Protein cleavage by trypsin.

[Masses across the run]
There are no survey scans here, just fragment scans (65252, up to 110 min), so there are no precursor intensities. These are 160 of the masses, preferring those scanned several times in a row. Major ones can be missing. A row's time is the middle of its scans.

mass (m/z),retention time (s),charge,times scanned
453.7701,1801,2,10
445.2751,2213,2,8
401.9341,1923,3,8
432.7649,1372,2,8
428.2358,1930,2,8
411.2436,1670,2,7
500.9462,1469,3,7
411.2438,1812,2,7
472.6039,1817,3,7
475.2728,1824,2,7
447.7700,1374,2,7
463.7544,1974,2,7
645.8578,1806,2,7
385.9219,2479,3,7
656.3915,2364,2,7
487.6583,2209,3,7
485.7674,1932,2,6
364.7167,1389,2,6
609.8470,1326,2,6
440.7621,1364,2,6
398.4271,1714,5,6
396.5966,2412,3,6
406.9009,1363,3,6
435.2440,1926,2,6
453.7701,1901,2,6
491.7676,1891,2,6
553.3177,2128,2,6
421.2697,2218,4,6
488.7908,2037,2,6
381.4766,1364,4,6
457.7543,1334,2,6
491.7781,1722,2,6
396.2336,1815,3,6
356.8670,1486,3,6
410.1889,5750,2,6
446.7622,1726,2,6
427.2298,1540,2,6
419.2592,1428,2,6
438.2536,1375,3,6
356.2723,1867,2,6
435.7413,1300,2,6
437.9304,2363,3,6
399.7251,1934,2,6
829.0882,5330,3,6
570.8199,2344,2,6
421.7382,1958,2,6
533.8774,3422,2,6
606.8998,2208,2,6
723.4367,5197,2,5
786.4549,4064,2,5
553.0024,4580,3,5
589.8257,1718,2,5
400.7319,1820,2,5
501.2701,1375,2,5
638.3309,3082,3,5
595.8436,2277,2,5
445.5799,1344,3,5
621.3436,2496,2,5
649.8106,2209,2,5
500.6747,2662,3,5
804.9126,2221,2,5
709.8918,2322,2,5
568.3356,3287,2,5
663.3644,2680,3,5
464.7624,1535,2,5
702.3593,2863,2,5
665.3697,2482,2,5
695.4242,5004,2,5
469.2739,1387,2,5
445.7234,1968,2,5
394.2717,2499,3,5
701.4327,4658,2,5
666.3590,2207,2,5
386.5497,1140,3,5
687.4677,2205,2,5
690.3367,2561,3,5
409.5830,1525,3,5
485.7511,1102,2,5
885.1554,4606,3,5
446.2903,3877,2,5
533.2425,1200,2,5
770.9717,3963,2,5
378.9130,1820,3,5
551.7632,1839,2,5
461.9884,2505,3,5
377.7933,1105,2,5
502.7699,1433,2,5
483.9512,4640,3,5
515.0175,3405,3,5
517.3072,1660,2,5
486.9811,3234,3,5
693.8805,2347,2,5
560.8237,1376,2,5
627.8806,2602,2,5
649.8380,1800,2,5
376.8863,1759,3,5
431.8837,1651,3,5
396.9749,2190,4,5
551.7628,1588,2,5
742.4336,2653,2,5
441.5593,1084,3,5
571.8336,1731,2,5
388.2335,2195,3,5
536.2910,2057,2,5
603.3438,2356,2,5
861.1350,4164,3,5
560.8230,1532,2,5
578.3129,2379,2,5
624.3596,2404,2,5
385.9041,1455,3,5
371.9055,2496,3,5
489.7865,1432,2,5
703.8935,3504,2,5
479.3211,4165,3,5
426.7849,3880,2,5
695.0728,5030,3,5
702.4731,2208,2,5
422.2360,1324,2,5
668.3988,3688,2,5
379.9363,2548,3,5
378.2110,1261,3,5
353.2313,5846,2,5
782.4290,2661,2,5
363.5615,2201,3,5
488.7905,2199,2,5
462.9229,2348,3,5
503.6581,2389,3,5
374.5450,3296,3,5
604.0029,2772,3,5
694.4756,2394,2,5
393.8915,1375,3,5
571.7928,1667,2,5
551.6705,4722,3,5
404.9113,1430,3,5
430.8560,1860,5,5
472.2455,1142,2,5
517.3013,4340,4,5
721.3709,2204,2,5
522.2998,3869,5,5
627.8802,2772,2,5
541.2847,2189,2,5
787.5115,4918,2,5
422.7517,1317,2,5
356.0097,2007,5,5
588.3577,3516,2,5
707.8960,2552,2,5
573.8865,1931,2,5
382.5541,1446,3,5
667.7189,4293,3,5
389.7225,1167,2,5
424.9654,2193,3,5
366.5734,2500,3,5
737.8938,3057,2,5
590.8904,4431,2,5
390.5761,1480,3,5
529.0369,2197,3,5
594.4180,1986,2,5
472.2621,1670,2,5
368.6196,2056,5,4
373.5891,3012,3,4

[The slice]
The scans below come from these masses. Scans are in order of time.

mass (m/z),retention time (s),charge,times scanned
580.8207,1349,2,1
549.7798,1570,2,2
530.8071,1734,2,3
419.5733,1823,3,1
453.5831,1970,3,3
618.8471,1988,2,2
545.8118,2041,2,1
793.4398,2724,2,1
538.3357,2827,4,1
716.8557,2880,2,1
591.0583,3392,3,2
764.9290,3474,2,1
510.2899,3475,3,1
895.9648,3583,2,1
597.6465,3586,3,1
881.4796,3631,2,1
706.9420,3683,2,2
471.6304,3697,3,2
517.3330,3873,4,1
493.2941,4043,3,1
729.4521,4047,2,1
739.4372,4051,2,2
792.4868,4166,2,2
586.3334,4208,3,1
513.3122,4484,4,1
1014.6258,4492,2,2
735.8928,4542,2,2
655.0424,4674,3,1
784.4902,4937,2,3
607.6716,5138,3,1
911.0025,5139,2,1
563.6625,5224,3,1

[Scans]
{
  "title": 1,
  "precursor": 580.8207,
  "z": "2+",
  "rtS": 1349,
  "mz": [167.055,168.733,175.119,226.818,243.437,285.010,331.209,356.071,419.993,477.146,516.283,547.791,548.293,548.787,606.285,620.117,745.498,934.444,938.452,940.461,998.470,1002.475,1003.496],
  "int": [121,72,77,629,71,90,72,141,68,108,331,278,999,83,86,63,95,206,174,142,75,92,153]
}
Fragment annotation: none made
Peptide matches: no reliable match

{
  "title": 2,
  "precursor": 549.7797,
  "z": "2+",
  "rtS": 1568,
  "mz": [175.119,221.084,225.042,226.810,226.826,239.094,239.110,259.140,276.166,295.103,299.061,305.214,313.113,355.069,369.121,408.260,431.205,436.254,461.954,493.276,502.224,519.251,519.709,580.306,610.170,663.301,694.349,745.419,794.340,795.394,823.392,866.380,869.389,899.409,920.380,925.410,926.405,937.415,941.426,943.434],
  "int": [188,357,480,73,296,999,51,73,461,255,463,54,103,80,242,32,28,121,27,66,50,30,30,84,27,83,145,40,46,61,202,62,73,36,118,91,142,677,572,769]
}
Fragment annotation:
y2 276.166
b5 823.392
y1 175.119
b4 694.349
b1 436.254
b3 580.306
y6 663.301
y2-NH3 259.140
b2 493.276
a5 795.394
tag ion 305.214
y4-NH3 502.224
a1 408.260
y4 519.251
Peptide matches:
1. [TMTpro]-MGSNETR	0.99

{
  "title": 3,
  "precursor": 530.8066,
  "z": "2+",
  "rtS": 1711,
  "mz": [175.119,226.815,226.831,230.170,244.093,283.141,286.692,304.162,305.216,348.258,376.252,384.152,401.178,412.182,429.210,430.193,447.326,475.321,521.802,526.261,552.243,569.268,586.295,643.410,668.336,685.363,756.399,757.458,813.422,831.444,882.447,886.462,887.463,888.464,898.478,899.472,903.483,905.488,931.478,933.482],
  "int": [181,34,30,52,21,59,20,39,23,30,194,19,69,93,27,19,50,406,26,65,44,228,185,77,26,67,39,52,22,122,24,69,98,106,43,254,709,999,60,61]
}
Fragment annotation:
b2 475.321
y5-NH3 569.268
b1 376.252
y5 586.295
y1 175.119
int. PANE 412.182
b4 643.410
y3-NH3 401.178
y6 685.363
int. PAN 283.141
b5 757.458
a2 447.326
y2 304.162
a1 348.258
y6-NH3 668.336
precursor-H2O^2 521.802
tag ion 305.216
Peptide matches:
1. [TMTpro]-AVPANER	0.99

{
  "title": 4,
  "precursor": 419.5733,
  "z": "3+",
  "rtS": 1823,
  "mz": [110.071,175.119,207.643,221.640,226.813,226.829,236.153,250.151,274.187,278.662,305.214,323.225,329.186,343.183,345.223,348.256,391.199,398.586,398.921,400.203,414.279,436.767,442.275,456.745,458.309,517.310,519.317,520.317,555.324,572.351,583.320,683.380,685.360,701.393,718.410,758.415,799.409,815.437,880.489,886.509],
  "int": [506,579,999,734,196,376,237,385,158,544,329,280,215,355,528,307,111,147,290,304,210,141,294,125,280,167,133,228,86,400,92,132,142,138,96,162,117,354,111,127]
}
Fragment annotation:
b1^2 221.640
y1 175.119
b3^2 278.662
y3 345.223
imm(H) 110.071
y5 572.351
b2^2 250.151
b4^2 343.183
y8 815.437
tag ion 305.214
b5^2 400.203
b1 442.275
y4 458.309
a1 414.279
y7 758.415
y2 274.187
b4 685.360
y6 701.393
y6-H2O 683.380
b6^2 456.745
b5 799.409
b5-H2O^2 391.199
y5-NH3 555.324
Peptide matches:
1. [TMTpro]-HGGENLAVR	0.99

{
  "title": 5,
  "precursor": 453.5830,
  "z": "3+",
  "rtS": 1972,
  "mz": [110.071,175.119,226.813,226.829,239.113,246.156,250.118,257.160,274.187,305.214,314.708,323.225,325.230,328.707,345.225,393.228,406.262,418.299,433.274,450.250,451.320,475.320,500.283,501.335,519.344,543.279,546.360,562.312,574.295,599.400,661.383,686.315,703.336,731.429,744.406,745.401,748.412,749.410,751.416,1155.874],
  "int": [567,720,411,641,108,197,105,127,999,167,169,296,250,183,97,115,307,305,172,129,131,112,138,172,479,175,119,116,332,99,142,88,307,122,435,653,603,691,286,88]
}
Fragment annotation:
y2 274.187
y1 175.119
imm(H) 110.071
b2 519.344
y5 574.295
y6 703.336
b1 418.299
b3^2 328.707
b7^2 543.279
b2-H2O 501.335
tag ion 305.214
b5^2 450.250
y2-NH3 257.160
b4^2 393.228
int. TH 239.113
y6-NH3 686.315
Peptide matches:
1. [TMTpro]-LTHENADVR	0.99

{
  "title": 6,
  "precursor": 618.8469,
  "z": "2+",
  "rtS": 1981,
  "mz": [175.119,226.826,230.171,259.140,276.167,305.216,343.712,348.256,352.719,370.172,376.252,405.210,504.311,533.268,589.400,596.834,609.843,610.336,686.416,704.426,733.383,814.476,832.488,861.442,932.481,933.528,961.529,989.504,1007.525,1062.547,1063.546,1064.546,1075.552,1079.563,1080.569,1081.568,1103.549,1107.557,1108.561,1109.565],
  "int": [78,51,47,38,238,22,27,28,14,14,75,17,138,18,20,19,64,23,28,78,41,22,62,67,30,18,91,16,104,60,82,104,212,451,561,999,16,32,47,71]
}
Fragment annotation:
y2 276.167
b2 504.311
b6 961.529
y1 175.119
b4 704.426
b1 376.252
y7 861.442
precursor-H2O^2 609.843
b5 832.488
y6 733.383
y2-NH3 259.140
b4-H2O 686.416
a1 348.256
precursor-NH3^2 610.336
tag ion 305.216
b5-H2O 814.476
a3 589.400
a6 933.528
y4 533.268
y3 405.210
Peptide matches:
1. [TMTpro]-AQLSQETR	0.99

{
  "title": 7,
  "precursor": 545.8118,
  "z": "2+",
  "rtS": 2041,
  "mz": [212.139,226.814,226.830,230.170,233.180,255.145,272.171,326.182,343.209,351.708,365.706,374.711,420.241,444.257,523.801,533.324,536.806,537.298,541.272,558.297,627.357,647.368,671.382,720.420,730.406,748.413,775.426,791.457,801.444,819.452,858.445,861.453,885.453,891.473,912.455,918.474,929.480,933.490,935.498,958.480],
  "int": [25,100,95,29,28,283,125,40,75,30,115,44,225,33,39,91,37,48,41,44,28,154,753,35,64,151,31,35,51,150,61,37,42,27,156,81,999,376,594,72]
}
Fragment annotation:
y6 671.382
y2-NH3 255.145
b1 420.241
b3 647.368
b4 748.413
b5 819.452
y2 272.171
b2 533.324
y3 343.209
b4-H2O 730.406
b5-H2O 801.444
precursor-NH3^2 537.298
y5 558.297
y5-NH3 541.272
y3-NH3 326.182
precursor-H2O^2 536.806
a5 791.457
a4 720.420
y4 444.257
Peptide matches:
1. [TMTpro]-DINTAPR	0.99

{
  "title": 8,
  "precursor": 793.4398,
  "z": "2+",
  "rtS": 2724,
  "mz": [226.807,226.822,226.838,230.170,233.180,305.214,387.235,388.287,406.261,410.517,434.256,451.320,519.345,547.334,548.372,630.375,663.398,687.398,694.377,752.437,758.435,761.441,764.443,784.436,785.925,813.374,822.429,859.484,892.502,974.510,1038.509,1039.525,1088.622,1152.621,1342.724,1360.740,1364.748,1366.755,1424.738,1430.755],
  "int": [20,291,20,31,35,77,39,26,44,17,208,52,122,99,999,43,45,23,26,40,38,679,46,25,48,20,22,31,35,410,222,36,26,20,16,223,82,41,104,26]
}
Fragment annotation:
y2 548.372
precursor-CH4SO^2 761.441
b7-CH4SO 974.510
b7 1038.509
b1 434.256
a2 519.345
b2 547.334
tag ion 305.214
y1 451.320
y4 764.443
y3 663.398
a1 406.261
b3-CH4SO 630.375
b5-CH4SO 758.435
y7 1039.525
y6 892.502
b6-CH4SO 859.484
b3 694.377
y8-CH4SO 1088.622
precursor-H2O^2 784.436
b4-CH4SO 687.398
b5 822.429
y8 1152.621
Peptide matches:
1. [TMTpro]-EIM[Oxidation]GATDPK[TMTpro]	0.99

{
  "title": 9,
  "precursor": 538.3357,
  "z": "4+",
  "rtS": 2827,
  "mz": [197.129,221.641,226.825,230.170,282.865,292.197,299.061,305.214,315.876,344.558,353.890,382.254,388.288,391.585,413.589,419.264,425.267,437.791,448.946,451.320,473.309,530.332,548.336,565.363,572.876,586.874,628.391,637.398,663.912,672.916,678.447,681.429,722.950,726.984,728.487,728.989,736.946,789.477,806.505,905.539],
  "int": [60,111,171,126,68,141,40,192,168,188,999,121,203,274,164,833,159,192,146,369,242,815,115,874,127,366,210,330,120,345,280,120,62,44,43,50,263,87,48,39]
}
Fragment annotation:
b4^3 353.890
y2 565.363
b4^2 530.332
y1 451.320
b5^2 586.874
b7^2 672.916
b6^2 637.398
y3 678.447
b5^3 391.585
b8^2 736.946
b3^2 473.309
b6-H2O^2 628.391
b2^2 437.791
tag ion 305.214
b3^3 315.876
b6^3 425.267
b7^3 448.946
b2^3 292.197
b7-H2O^2 663.912
y2-NH3 548.336
b1^2 221.641
y4-NH3 789.477
y4 806.505
Peptide matches:
1. [TMTpro]-HK[TMTpro]ANLTAQINK[TMTpro]	0.99

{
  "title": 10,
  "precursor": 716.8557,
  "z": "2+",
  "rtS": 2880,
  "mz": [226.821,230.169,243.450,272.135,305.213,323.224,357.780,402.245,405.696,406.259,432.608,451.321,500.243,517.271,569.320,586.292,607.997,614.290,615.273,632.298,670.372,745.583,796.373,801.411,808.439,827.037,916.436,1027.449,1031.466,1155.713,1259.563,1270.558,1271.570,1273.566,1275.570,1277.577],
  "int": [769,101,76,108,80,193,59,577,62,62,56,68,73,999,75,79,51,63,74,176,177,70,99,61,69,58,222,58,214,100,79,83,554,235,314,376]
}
Fragment annotation:
y4 517.271
y3 402.245
b5 916.436
b6 1031.466
b3 670.372
y5 632.298
y2-NH3 272.135
tag ion 305.213
b2 569.320
y5-NH3 615.273
y4-NH3 500.243
y5-H2O 614.290
b1 406.259
b4 801.411
y8 1027.449
Peptide matches:
1. [TMTpro]-TYTMN[Deamidated]DLNR	0.99

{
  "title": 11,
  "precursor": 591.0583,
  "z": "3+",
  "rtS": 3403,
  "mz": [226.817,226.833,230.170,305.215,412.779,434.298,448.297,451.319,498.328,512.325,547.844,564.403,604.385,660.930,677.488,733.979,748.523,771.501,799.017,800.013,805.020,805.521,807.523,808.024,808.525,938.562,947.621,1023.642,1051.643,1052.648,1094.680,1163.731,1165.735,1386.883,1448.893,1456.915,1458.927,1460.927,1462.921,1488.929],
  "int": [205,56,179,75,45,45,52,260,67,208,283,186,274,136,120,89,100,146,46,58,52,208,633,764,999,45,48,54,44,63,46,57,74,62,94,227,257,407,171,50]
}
Fragment annotation:
b2-NH3 807.523
b5^2 547.844
b6^2 604.385
y1 451.319
b4^2 512.325
y2 564.403
b7^2 660.930
y3 677.488
y4 748.523
tag ion 305.215
b4 1023.642
b3^2 448.297
y6 947.621
b5 1094.680
b2^2 412.779
Peptide matches:
1. [TMTpro]-SK[TMTpro]AQALLK[TMTpro]	0.99

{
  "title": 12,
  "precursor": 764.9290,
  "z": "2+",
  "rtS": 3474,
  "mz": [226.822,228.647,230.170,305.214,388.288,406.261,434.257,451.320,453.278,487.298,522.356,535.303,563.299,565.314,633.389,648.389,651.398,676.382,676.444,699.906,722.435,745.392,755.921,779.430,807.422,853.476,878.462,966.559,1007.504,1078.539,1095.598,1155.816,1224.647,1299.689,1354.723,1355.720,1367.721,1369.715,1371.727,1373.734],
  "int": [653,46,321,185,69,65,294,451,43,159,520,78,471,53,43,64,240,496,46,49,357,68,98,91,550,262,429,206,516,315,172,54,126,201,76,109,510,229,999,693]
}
Fragment annotation:
b4 807.422
y2 522.356
b6 1007.504
b3 676.382
b2 563.299
y1 451.320
b5 878.462
y4 722.435
b7 1078.539
b1 434.257
y5 853.476
y3 651.398
y6 966.559
tag ion 305.214
y7 1095.598
precursor-H2O^2 755.921
a4 779.430
a2 535.303
a1 406.261
a3 648.389
y3-H2O 633.389
Peptide matches:
1. [TMTpro]-EELMAEAK[TMTpro]	0.99

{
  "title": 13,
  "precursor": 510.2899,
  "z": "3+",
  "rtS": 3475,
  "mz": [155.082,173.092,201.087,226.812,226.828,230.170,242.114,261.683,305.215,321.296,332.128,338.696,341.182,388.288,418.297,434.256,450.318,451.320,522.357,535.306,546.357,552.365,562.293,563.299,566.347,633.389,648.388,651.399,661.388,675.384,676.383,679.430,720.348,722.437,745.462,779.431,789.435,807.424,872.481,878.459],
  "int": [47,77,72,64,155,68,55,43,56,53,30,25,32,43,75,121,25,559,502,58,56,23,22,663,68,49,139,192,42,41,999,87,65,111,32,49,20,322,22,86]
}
Same neutral mass as scan 12, at another charge and at about the same time. Shared peaks include that scan's b2, b3, b4, b5, y1, y2, y3 and y4.
Fragment annotation:
b3 676.383
b2 563.299
y1 451.320
y2 522.357
b4 807.424
y3 651.399
a3 648.388
b1 434.256
y4 722.437
b5 878.459
int. AE-CO 173.092
int. AE 201.087
a2 535.306
tag ion 305.215
y3-H2O 633.389
a4 779.431
y2^2 261.683
int. MAE 332.128
Peptide matches:
1. [TMTpro]-EELMAEAK[TMTpro]	0.99

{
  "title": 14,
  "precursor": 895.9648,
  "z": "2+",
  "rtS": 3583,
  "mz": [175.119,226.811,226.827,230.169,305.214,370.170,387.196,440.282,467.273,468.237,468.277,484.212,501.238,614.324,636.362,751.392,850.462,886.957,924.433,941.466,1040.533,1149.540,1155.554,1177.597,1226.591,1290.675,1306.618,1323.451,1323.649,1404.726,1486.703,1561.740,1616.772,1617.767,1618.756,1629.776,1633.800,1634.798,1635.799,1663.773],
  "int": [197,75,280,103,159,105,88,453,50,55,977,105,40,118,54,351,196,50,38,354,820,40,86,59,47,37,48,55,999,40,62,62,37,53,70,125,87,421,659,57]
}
Fragment annotation:
y12 1323.649
b1 468.277
y9 1040.533
a1 440.282
y8 941.466
b4 751.392
y1 175.119
b5 850.462
tag ion 305.214
y5 614.324
y3-NH3 370.170
y4-NH3 484.212
y3 387.196
y10 1155.554
b8 1177.597
b3 636.362
precursor-H2O^2 886.957
y12-NH3 1306.618
y11 1226.591
b10 1404.726
y4 501.238
y8-NH3 924.433
b9 1290.675
Peptide matches:
1. [TMTpro]-YPADVPTEINPDR	0.99

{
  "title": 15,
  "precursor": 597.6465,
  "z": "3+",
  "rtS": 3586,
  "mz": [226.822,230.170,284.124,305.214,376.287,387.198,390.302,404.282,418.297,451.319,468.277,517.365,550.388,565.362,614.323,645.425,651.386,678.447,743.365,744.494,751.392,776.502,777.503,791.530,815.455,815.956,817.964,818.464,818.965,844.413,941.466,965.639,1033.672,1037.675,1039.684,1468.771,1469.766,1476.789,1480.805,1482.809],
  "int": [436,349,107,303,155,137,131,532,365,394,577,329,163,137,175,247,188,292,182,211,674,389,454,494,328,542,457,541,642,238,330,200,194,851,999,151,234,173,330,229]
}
Same neutral mass as scan 14, in a different charge state and at about the same time. Recurring here: scan 14's b1, b4, y3, y5 and y8.
Fragment annotation:
b4 751.392
b1 468.277
y8 941.466
tag ion 305.214
y7 844.413
y6 743.365
y5 614.323
y3 387.198
Peptide matches:
1. [TMTpro]-YPADVPTEINPDR	0.99

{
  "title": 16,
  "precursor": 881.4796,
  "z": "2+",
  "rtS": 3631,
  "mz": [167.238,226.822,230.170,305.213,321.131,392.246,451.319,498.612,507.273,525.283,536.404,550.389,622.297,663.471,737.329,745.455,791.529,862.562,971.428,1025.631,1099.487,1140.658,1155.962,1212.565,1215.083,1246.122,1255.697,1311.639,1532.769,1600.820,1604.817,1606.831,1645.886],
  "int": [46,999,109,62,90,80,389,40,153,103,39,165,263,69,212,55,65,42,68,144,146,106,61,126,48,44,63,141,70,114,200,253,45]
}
Fragment annotation:
y1 451.319
b3 622.297
b4 737.329
y2 550.389
b2 507.273
b7 1099.487
y6 1025.631
b9 1311.639
b8 1212.565
y7 1140.658
b1 392.246
y3 663.471
b6 971.428
y4 791.529
tag ion 305.213
y5 862.562
Peptide matches:
1. [TMTpro]-SDN[Deamidated]DYAQLVK[TMTpro]	0.99

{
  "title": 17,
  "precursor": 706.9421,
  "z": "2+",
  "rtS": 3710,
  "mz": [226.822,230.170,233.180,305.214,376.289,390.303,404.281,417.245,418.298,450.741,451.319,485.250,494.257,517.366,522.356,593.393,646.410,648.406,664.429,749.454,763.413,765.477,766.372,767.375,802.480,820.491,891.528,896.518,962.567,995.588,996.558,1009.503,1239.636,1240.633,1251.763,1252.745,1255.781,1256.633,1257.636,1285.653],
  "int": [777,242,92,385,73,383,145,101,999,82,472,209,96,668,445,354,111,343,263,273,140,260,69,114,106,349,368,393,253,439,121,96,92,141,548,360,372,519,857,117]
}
Fragment annotation:
b1 418.298
b2 517.366
y1 451.319
y2 522.356
y7 995.588
y6 896.518
tag ion 305.214
a1 390.303
b6 891.528
y3 593.393
b5 820.491
b3 648.406
b4 749.454
y4 664.429
y5 765.477
b7 962.567
b5-H2O 802.480
Peptide matches:
1. [TMTpro]-IVMTAAAK[TMTpro]	0.99

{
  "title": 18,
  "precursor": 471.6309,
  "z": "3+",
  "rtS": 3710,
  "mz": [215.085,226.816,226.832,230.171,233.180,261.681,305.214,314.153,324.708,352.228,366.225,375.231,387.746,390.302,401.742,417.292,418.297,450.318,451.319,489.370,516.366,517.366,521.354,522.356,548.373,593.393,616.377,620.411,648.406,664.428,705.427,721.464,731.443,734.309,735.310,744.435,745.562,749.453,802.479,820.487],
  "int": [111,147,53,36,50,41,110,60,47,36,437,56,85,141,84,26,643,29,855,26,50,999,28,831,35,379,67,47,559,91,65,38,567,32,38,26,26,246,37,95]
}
Same neutral mass as scan 17, at another charge and at about the same time. Recurring here: scan 17's b2, b3, b4, b5, y1, y2, y3 and y4.
Fragment annotation:
b2 517.366
y1 451.319
y2 522.356
b1 418.297
b4-H2O 731.443
b3 648.406
y3 593.393
b4 749.453
a1 390.302
tag ion 305.214
b5 820.487
y4 664.428
a3 620.411
y2^2 261.681
b5-H2O 802.479
a2 489.370
Peptide matches:
1. [TMTpro]-IVMTAAAK[TMTpro]	0.99

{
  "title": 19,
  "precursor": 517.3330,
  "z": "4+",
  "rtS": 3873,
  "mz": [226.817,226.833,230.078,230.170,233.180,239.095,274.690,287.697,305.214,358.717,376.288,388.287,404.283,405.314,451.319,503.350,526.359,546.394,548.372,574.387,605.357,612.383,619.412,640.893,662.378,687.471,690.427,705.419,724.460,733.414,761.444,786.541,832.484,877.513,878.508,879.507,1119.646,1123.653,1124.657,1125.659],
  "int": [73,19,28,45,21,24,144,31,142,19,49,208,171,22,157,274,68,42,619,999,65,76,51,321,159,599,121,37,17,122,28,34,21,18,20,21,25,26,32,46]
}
Fragment annotation:
b3 574.387
y2 548.372
b4 687.471
y7^2 640.893
b2 503.350
b1 404.283
int. GGDK[TMTpro] 662.378
y1 451.319
y2^2 274.690
tag ion 305.214
y8^2 690.427
y6^2 612.383
y4^2 526.359
int. GDK[TMTpro] 605.357
y3 619.412
a1 376.288
a3 546.394
b5 786.541
int. GGD 230.078
b9^2 724.460
Peptide matches:
1. [TMTpro]-VVAIVGGDK[TMTpro]APK[TMTpro]	0.99

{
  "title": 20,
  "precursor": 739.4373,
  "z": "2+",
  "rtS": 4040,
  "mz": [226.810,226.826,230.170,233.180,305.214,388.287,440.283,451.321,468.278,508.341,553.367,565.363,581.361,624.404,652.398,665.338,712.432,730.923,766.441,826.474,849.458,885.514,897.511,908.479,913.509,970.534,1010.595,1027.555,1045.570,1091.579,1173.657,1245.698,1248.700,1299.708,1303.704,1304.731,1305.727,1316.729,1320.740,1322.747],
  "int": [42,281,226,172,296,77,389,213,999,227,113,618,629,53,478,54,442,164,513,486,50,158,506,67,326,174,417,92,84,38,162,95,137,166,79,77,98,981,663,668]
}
Fragment annotation:
b1 468.278
b2 581.361
y3 565.363
b4 766.441
y6 897.511
y5 826.474
b3 652.398
y4 712.432
y7 1010.595
a1 440.283
b5 913.509
tag ion 305.214
y2 508.341
y1 451.321
b6 970.534
precursor-NH3^2 730.923
a5 885.514
a2 553.367
b7 1027.555
a3 624.404
Peptide matches:
1. [TMTpro]-YLANFGGK[TMTpro]	0.99

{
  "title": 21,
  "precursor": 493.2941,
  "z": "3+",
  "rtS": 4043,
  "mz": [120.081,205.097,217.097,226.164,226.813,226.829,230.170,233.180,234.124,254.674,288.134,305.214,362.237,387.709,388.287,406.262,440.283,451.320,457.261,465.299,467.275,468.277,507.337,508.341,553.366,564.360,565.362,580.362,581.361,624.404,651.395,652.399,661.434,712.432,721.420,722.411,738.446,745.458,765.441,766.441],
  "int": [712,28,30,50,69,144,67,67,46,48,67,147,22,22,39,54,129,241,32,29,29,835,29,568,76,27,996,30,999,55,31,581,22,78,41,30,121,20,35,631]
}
Same neutral mass as scan 20, in a different charge state and at about the same time. The peaks in common include scan 20's b1, b2, b3, b4, y1, y2, y3 and y4.
Fragment annotation:
b2 581.361
y3 565.362
b1 468.277
imm(F) 120.081
b4 766.441
b3 652.399
y2 508.341
y1 451.320
tag ion 305.214
a1 440.283
a4 738.446
y4 712.432
a2 553.366
a3 624.404
y1^2 226.164
y2^2 254.674
int. FG 205.097
Peptide matches:
1. [TMTpro]-YLANFGGK[TMTpro]	0.99

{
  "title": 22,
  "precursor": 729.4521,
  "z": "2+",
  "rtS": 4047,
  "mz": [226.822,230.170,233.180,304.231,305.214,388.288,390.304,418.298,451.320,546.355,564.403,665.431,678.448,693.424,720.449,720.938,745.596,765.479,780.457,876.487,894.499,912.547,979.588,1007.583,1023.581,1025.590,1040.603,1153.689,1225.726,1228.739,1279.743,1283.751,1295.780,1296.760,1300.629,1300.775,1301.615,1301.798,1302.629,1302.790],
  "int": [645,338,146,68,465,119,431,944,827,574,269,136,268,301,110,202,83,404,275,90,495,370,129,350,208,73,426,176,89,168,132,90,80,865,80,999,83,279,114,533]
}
Fragment annotation:
b1 418.298
y1 451.320
b2 546.355
b5 894.499
tag ion 305.214
a1 390.304
y6 1040.603
y4 765.479
y5 912.547
b6 1007.583
b3 693.424
b4 780.457
y2 564.403
y3 678.448
y6-NH3 1023.581
precursor-NH3^2 720.938
a3 665.431
a6 979.588
precursor-H2O^2 720.449
b5-H2O 876.487
Peptide matches:
1. [TMTpro]-IQFSNIK[TMTpro]	0.99

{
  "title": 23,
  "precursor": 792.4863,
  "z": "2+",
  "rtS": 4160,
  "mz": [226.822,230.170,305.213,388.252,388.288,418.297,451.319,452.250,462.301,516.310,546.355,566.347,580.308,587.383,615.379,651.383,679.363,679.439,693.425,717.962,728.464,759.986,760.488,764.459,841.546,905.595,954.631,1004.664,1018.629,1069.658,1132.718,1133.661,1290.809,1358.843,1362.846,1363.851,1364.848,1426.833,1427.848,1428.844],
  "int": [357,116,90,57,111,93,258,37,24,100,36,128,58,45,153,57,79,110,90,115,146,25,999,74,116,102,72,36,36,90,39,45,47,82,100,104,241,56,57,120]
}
Fragment annotation:
precursor-CH4SO^2 760.488
y1 451.319
b3-CH4SO 615.379
b4-CH4SO 728.464
y2 566.347
b5-CH4SO 841.546
y3 679.439
y5 905.595
b2-CH4SO 516.310
b7-CH4SO 1069.658
tag ion 305.213
b3 679.363
b6-CH4SO 954.631
b2 580.308
y4-NH3^2 388.252
a3 651.383
b7 1133.661
y7 1132.718
b1 452.250
y6 1004.664
b6 1018.629
Peptide matches:
1. [TMTpro]-M[Oxidation]QVILLDK[TMTpro]	0.99

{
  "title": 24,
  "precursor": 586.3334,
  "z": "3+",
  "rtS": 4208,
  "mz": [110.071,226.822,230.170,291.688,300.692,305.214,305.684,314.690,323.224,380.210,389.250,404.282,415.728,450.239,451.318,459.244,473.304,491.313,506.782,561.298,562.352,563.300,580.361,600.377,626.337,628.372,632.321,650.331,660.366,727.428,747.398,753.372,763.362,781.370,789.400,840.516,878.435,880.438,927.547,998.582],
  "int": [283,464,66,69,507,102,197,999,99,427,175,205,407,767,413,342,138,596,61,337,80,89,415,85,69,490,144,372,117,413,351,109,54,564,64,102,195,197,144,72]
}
Fragment annotation:
b3^2 314.690
b6-H2O^2 450.239
b2 491.313
b3 628.372
b4^2 380.210
y2 580.361
y1 451.318
y3 727.428
b5^2 415.728
b6^2 459.244
imm(H) 110.071
b1 404.282
b3-H2O^2 305.684
y5 927.547
b2-H2O 473.304
y4 840.516
tag ion 305.214
a3 600.377
y2-H2O 562.352
y6 998.582
b7-H2O^2 506.782
Peptide matches:
1. [TMTpro]-VSHMASLFEK[TMTpro]	0.99
Probable second peptide in the scan: [TMTpro]-EESMVMSVGDTLR (3+, m/z 586.63): y3 389.250, y5 561.298, b2 563.300, b3 650.331, y6 660.366, y7 747.398, b4 781.370, y8 878.435, b5 880.438

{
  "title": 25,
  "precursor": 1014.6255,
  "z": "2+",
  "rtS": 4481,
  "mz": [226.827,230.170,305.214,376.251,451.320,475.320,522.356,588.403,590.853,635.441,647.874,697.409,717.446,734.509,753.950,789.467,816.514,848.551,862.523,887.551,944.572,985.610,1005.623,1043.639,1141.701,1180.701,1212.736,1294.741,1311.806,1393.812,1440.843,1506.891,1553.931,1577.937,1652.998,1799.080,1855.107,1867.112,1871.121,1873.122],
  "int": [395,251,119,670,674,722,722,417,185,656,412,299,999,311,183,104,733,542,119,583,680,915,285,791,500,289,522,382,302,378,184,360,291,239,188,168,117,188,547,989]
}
Fragment annotation:
b4 717.446
y6 985.610
b8 1043.639
b5 816.514
b2 475.320
y2 522.356
b7 944.572
y1 451.320
b1 376.251
y3 635.441
b6 887.551
y5 848.551
y9 1212.736
y8 1141.701
b3 588.403
b10^2 647.874
b10 1294.741
b11 1393.812
b12 1506.891
y4 734.509
y10 1311.806
b11^2 697.409
y12 1553.931
b9 1180.701
precursor-H2O^2 1005.623
b13 1577.937
y13 1652.998
b9^2 590.853
y11 1440.843
b12^2 753.950
tag ion 305.214
b13^2 789.467
Peptide matches:
1. [TMTpro]-AVLEVAGVHNVLAK[TMTpro]	0.99

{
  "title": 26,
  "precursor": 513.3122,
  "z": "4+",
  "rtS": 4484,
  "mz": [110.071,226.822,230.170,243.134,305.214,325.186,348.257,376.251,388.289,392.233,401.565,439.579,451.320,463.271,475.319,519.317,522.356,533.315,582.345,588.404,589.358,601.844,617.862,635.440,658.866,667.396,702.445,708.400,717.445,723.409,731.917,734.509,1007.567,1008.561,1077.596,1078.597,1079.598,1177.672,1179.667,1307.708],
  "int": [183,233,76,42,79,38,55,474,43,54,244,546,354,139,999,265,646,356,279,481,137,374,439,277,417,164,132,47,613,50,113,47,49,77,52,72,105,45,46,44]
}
Fragment annotation: none made
Peptide matches: no confident match

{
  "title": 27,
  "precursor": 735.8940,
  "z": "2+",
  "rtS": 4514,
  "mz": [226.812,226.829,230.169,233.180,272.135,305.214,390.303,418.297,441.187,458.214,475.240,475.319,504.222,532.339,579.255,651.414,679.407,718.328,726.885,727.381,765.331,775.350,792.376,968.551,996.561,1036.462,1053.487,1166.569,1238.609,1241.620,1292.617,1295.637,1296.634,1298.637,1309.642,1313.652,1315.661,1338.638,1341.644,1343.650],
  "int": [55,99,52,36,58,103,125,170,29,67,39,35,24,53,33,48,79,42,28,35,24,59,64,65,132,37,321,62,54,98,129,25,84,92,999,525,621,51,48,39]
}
Fragment annotation:
y9 1053.487
b1 418.297
a1 390.303
tag ion 305.214
b4 679.407
y3-NH3 458.214
y6 792.376
y6-NH3 775.350
y2-NH3 272.135
b3 532.339
a4 651.414
y5-NH3 718.328
y3 475.240
y9-NH3 1036.462
precursor-NH3^2 727.381
b2 475.319
precursor-H2O^2 726.885
int. GPYW 504.222
Peptide matches:
1. [TMTpro]-IGGFGPYWNR	0.99

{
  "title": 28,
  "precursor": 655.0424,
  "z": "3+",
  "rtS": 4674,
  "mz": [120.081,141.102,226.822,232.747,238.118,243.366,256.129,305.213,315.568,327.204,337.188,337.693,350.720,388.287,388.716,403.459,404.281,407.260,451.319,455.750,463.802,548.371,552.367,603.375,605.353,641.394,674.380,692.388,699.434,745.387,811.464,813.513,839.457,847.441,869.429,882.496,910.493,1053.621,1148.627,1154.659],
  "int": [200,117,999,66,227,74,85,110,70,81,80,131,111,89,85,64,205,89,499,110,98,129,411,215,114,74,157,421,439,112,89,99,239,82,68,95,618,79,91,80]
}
Fragment annotation:
b6 910.493
y1 451.319
y3 699.434
b4 692.388
y2 552.367
b5 839.457
int. PAS-H2O 238.118
b1 404.281
imm(F) 120.081
b4-H2O 674.380
b3 605.353
tag ion 305.213
a6 882.496
a5 811.464
int. PAS 256.129
y7 1053.621
Peptide matches:
1. [TMTpro]-VSNSFAPASVFTK[TMTpro]	0.99

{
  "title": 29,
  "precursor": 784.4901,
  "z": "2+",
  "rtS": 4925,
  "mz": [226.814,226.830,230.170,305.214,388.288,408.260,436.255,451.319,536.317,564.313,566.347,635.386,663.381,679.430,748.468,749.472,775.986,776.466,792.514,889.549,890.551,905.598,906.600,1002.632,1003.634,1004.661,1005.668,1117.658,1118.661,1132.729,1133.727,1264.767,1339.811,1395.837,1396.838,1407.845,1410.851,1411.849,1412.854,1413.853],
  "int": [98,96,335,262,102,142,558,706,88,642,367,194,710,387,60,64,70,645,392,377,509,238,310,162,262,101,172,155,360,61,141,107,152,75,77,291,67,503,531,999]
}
Against scan 23, this peptide measures about 15.99 Da lighter. Recurring here: that scan's y1, y2, y3, y5, y6 and y7. Moved by the same mass: that scan's b1 to 436.255, b2 to 564.313, b3 to 663.381, b6 to 1002.632, b7 to 1117.658.
Fragment annotation:
b3 663.381
y1 451.319
b4 776.466
b2 564.313
b1 436.255
y4 792.514
y3 679.430
b5 889.549
y2 566.347
tag ion 305.214
y5 905.598
a3 635.386
b6 1002.632
b7 1117.658
a1 408.260
y6 1004.661
a2 536.317
y7 1132.729
a4 748.468
Peptide matches:
1. [TMTpro]-MQVILLDK[TMTpro]	0.99

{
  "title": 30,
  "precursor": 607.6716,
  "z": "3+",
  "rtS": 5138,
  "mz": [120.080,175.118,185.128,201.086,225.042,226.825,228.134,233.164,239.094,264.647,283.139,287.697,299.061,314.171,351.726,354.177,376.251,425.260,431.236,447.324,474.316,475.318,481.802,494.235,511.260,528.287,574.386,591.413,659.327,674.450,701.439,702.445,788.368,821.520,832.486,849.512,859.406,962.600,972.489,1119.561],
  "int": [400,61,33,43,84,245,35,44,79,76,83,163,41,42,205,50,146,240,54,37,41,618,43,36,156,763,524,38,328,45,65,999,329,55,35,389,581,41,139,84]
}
Fragment annotation:
b4 702.445
y5 528.287
b2 475.318
y8 859.406
b3 574.386
imm(F) 120.080
b5 849.512
y7 788.368
y6 659.327
y5-NH3 511.260
b1 376.251
y9 972.489
y10 1119.561
int. PGQ 283.139
y5^2 264.647
y1 175.118
a5 821.520
y4 431.236
int. PGQA 354.177
a4 674.450
int. AE 201.086
int. LAE 314.171
b6 962.600
a2 447.324
int. VQ 228.134
b5-NH3 832.486
int. LA 185.128
Peptide matches:
1. [TMTpro]-AVVQFLAEMPGQAR	0.99

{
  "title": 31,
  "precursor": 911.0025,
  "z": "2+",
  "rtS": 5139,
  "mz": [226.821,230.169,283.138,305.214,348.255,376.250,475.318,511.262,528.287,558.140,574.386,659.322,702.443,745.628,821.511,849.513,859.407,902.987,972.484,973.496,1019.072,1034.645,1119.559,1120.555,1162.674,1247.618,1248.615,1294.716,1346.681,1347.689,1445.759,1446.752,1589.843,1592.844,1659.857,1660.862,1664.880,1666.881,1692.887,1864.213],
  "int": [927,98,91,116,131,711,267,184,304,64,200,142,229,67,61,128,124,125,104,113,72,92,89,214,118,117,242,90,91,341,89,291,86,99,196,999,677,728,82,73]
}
The same neutral mass as scan 30, at another charge and at about the same time. The peaks in common include scan 30's b3, b4, b5, y5, y6, y8, y9 and y10.
Fragment annotation:
b1 376.250
y5 528.287
b2 475.318
b4 702.443
b3 574.386
y5-NH3 511.262
y6 659.322
a1 348.255
b5 849.513
y8 859.407
b8 1162.674
y11 1247.618
tag ion 305.214
y9+i 973.496
y9 972.484
y12 1346.681
int. PGQ 283.138
y10 1119.559
y13 1445.759
Peptide matches:
1. [TMTpro]-AVVQFLAEMPGQAR	0.99

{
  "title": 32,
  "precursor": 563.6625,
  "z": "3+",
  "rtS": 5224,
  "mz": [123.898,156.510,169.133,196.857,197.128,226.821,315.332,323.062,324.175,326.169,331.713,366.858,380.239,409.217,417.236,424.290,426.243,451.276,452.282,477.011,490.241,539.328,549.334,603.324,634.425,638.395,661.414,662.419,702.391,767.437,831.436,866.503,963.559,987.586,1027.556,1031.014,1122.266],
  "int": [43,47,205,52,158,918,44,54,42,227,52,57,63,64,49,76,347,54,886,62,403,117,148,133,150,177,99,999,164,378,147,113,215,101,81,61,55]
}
Fragment annotation:
b3 662.419
b1 452.282
y4 490.241
y7-CH4SO 767.437
y4-CH4SO 426.243
int. PVE 326.169
y9-CH4SO 963.559
int. PV-CO 169.133
y6-CH4SO 638.395
y6 702.391
int. PV 197.128
a3 634.425
b2 549.334
y7 831.436
y5 603.324
y5-CH4SO 539.328
y8-CH4SO 866.503
b6 987.586
y9 1027.556
a1 424.290
Peptide matches:
1. [TMTpro]-FPLPVEVIPM[Oxidation]AR	0.99

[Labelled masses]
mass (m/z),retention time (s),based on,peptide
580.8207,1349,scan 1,unknown
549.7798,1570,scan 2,[TMTpro]-MGSNETR
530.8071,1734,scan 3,[TMTpro]-AVPANER
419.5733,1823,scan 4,[TMTpro]-HGGENLAVR
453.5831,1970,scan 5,[TMTpro]-LTHENADVR
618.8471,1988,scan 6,[TMTpro]-AQLSQETR
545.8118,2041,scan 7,[TMTpro]-DINTAPR
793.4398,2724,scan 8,[TMTpro]-EIM[Oxidation]GATDPK[TMTpro]
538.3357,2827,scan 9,[TMTpro]-HK[TMTpro]ANLTAQINK[TMTpro]
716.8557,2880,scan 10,[TMTpro]-TYTMN[Deamidated]DLNR
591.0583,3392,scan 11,[TMTpro]-SK[TMTpro]AQALLK[TMTpro]
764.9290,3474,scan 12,[TMTpro]-EELMAEAK[TMTpro]
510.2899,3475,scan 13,[TMTpro]-EELMAEAK[TMTpro]
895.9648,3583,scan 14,[TMTpro]-YPADVPTEINPDR
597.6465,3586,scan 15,[TMTpro]-YPADVPTEINPDR
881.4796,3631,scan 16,[TMTpro]-SDN[Deamidated]DYAQLVK[TMTpro]
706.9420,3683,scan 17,[TMTpro]-IVMTAAAK[TMTpro]
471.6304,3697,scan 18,[TMTpro]-IVMTAAAK[TMTpro]
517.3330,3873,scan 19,[TMTpro]-VVAIVGGDK[TMTpro]APK[TMTpro]
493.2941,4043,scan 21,[TMTpro]-YLANFGGK[TMTpro]
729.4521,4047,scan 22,[TMTpro]-IQFSNIK[TMTpro]
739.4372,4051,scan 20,[TMTpro]-YLANFGGK[TMTpro]
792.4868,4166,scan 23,[TMTpro]-M[Oxidation]QVILLDK[TMTpro]
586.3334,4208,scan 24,[TMTpro]-VSHMASLFEK[TMTpro]
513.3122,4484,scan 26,unknown
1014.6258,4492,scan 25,[TMTpro]-AVLEVAGVHNVLAK[TMTpro]
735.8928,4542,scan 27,[TMTpro]-IGGFGPYWNR
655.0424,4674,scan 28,[TMTpro]-VSNSFAPASVFTK[TMTpro]
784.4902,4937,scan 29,[TMTpro]-MQVILLDK[TMTpro]
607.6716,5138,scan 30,[TMTpro]-AVVQFLAEMPGQAR
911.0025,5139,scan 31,[TMTpro]-AVVQFLAEMPGQAR
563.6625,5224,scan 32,[TMTpro]-FPLPVEVIPM[Oxidation]AR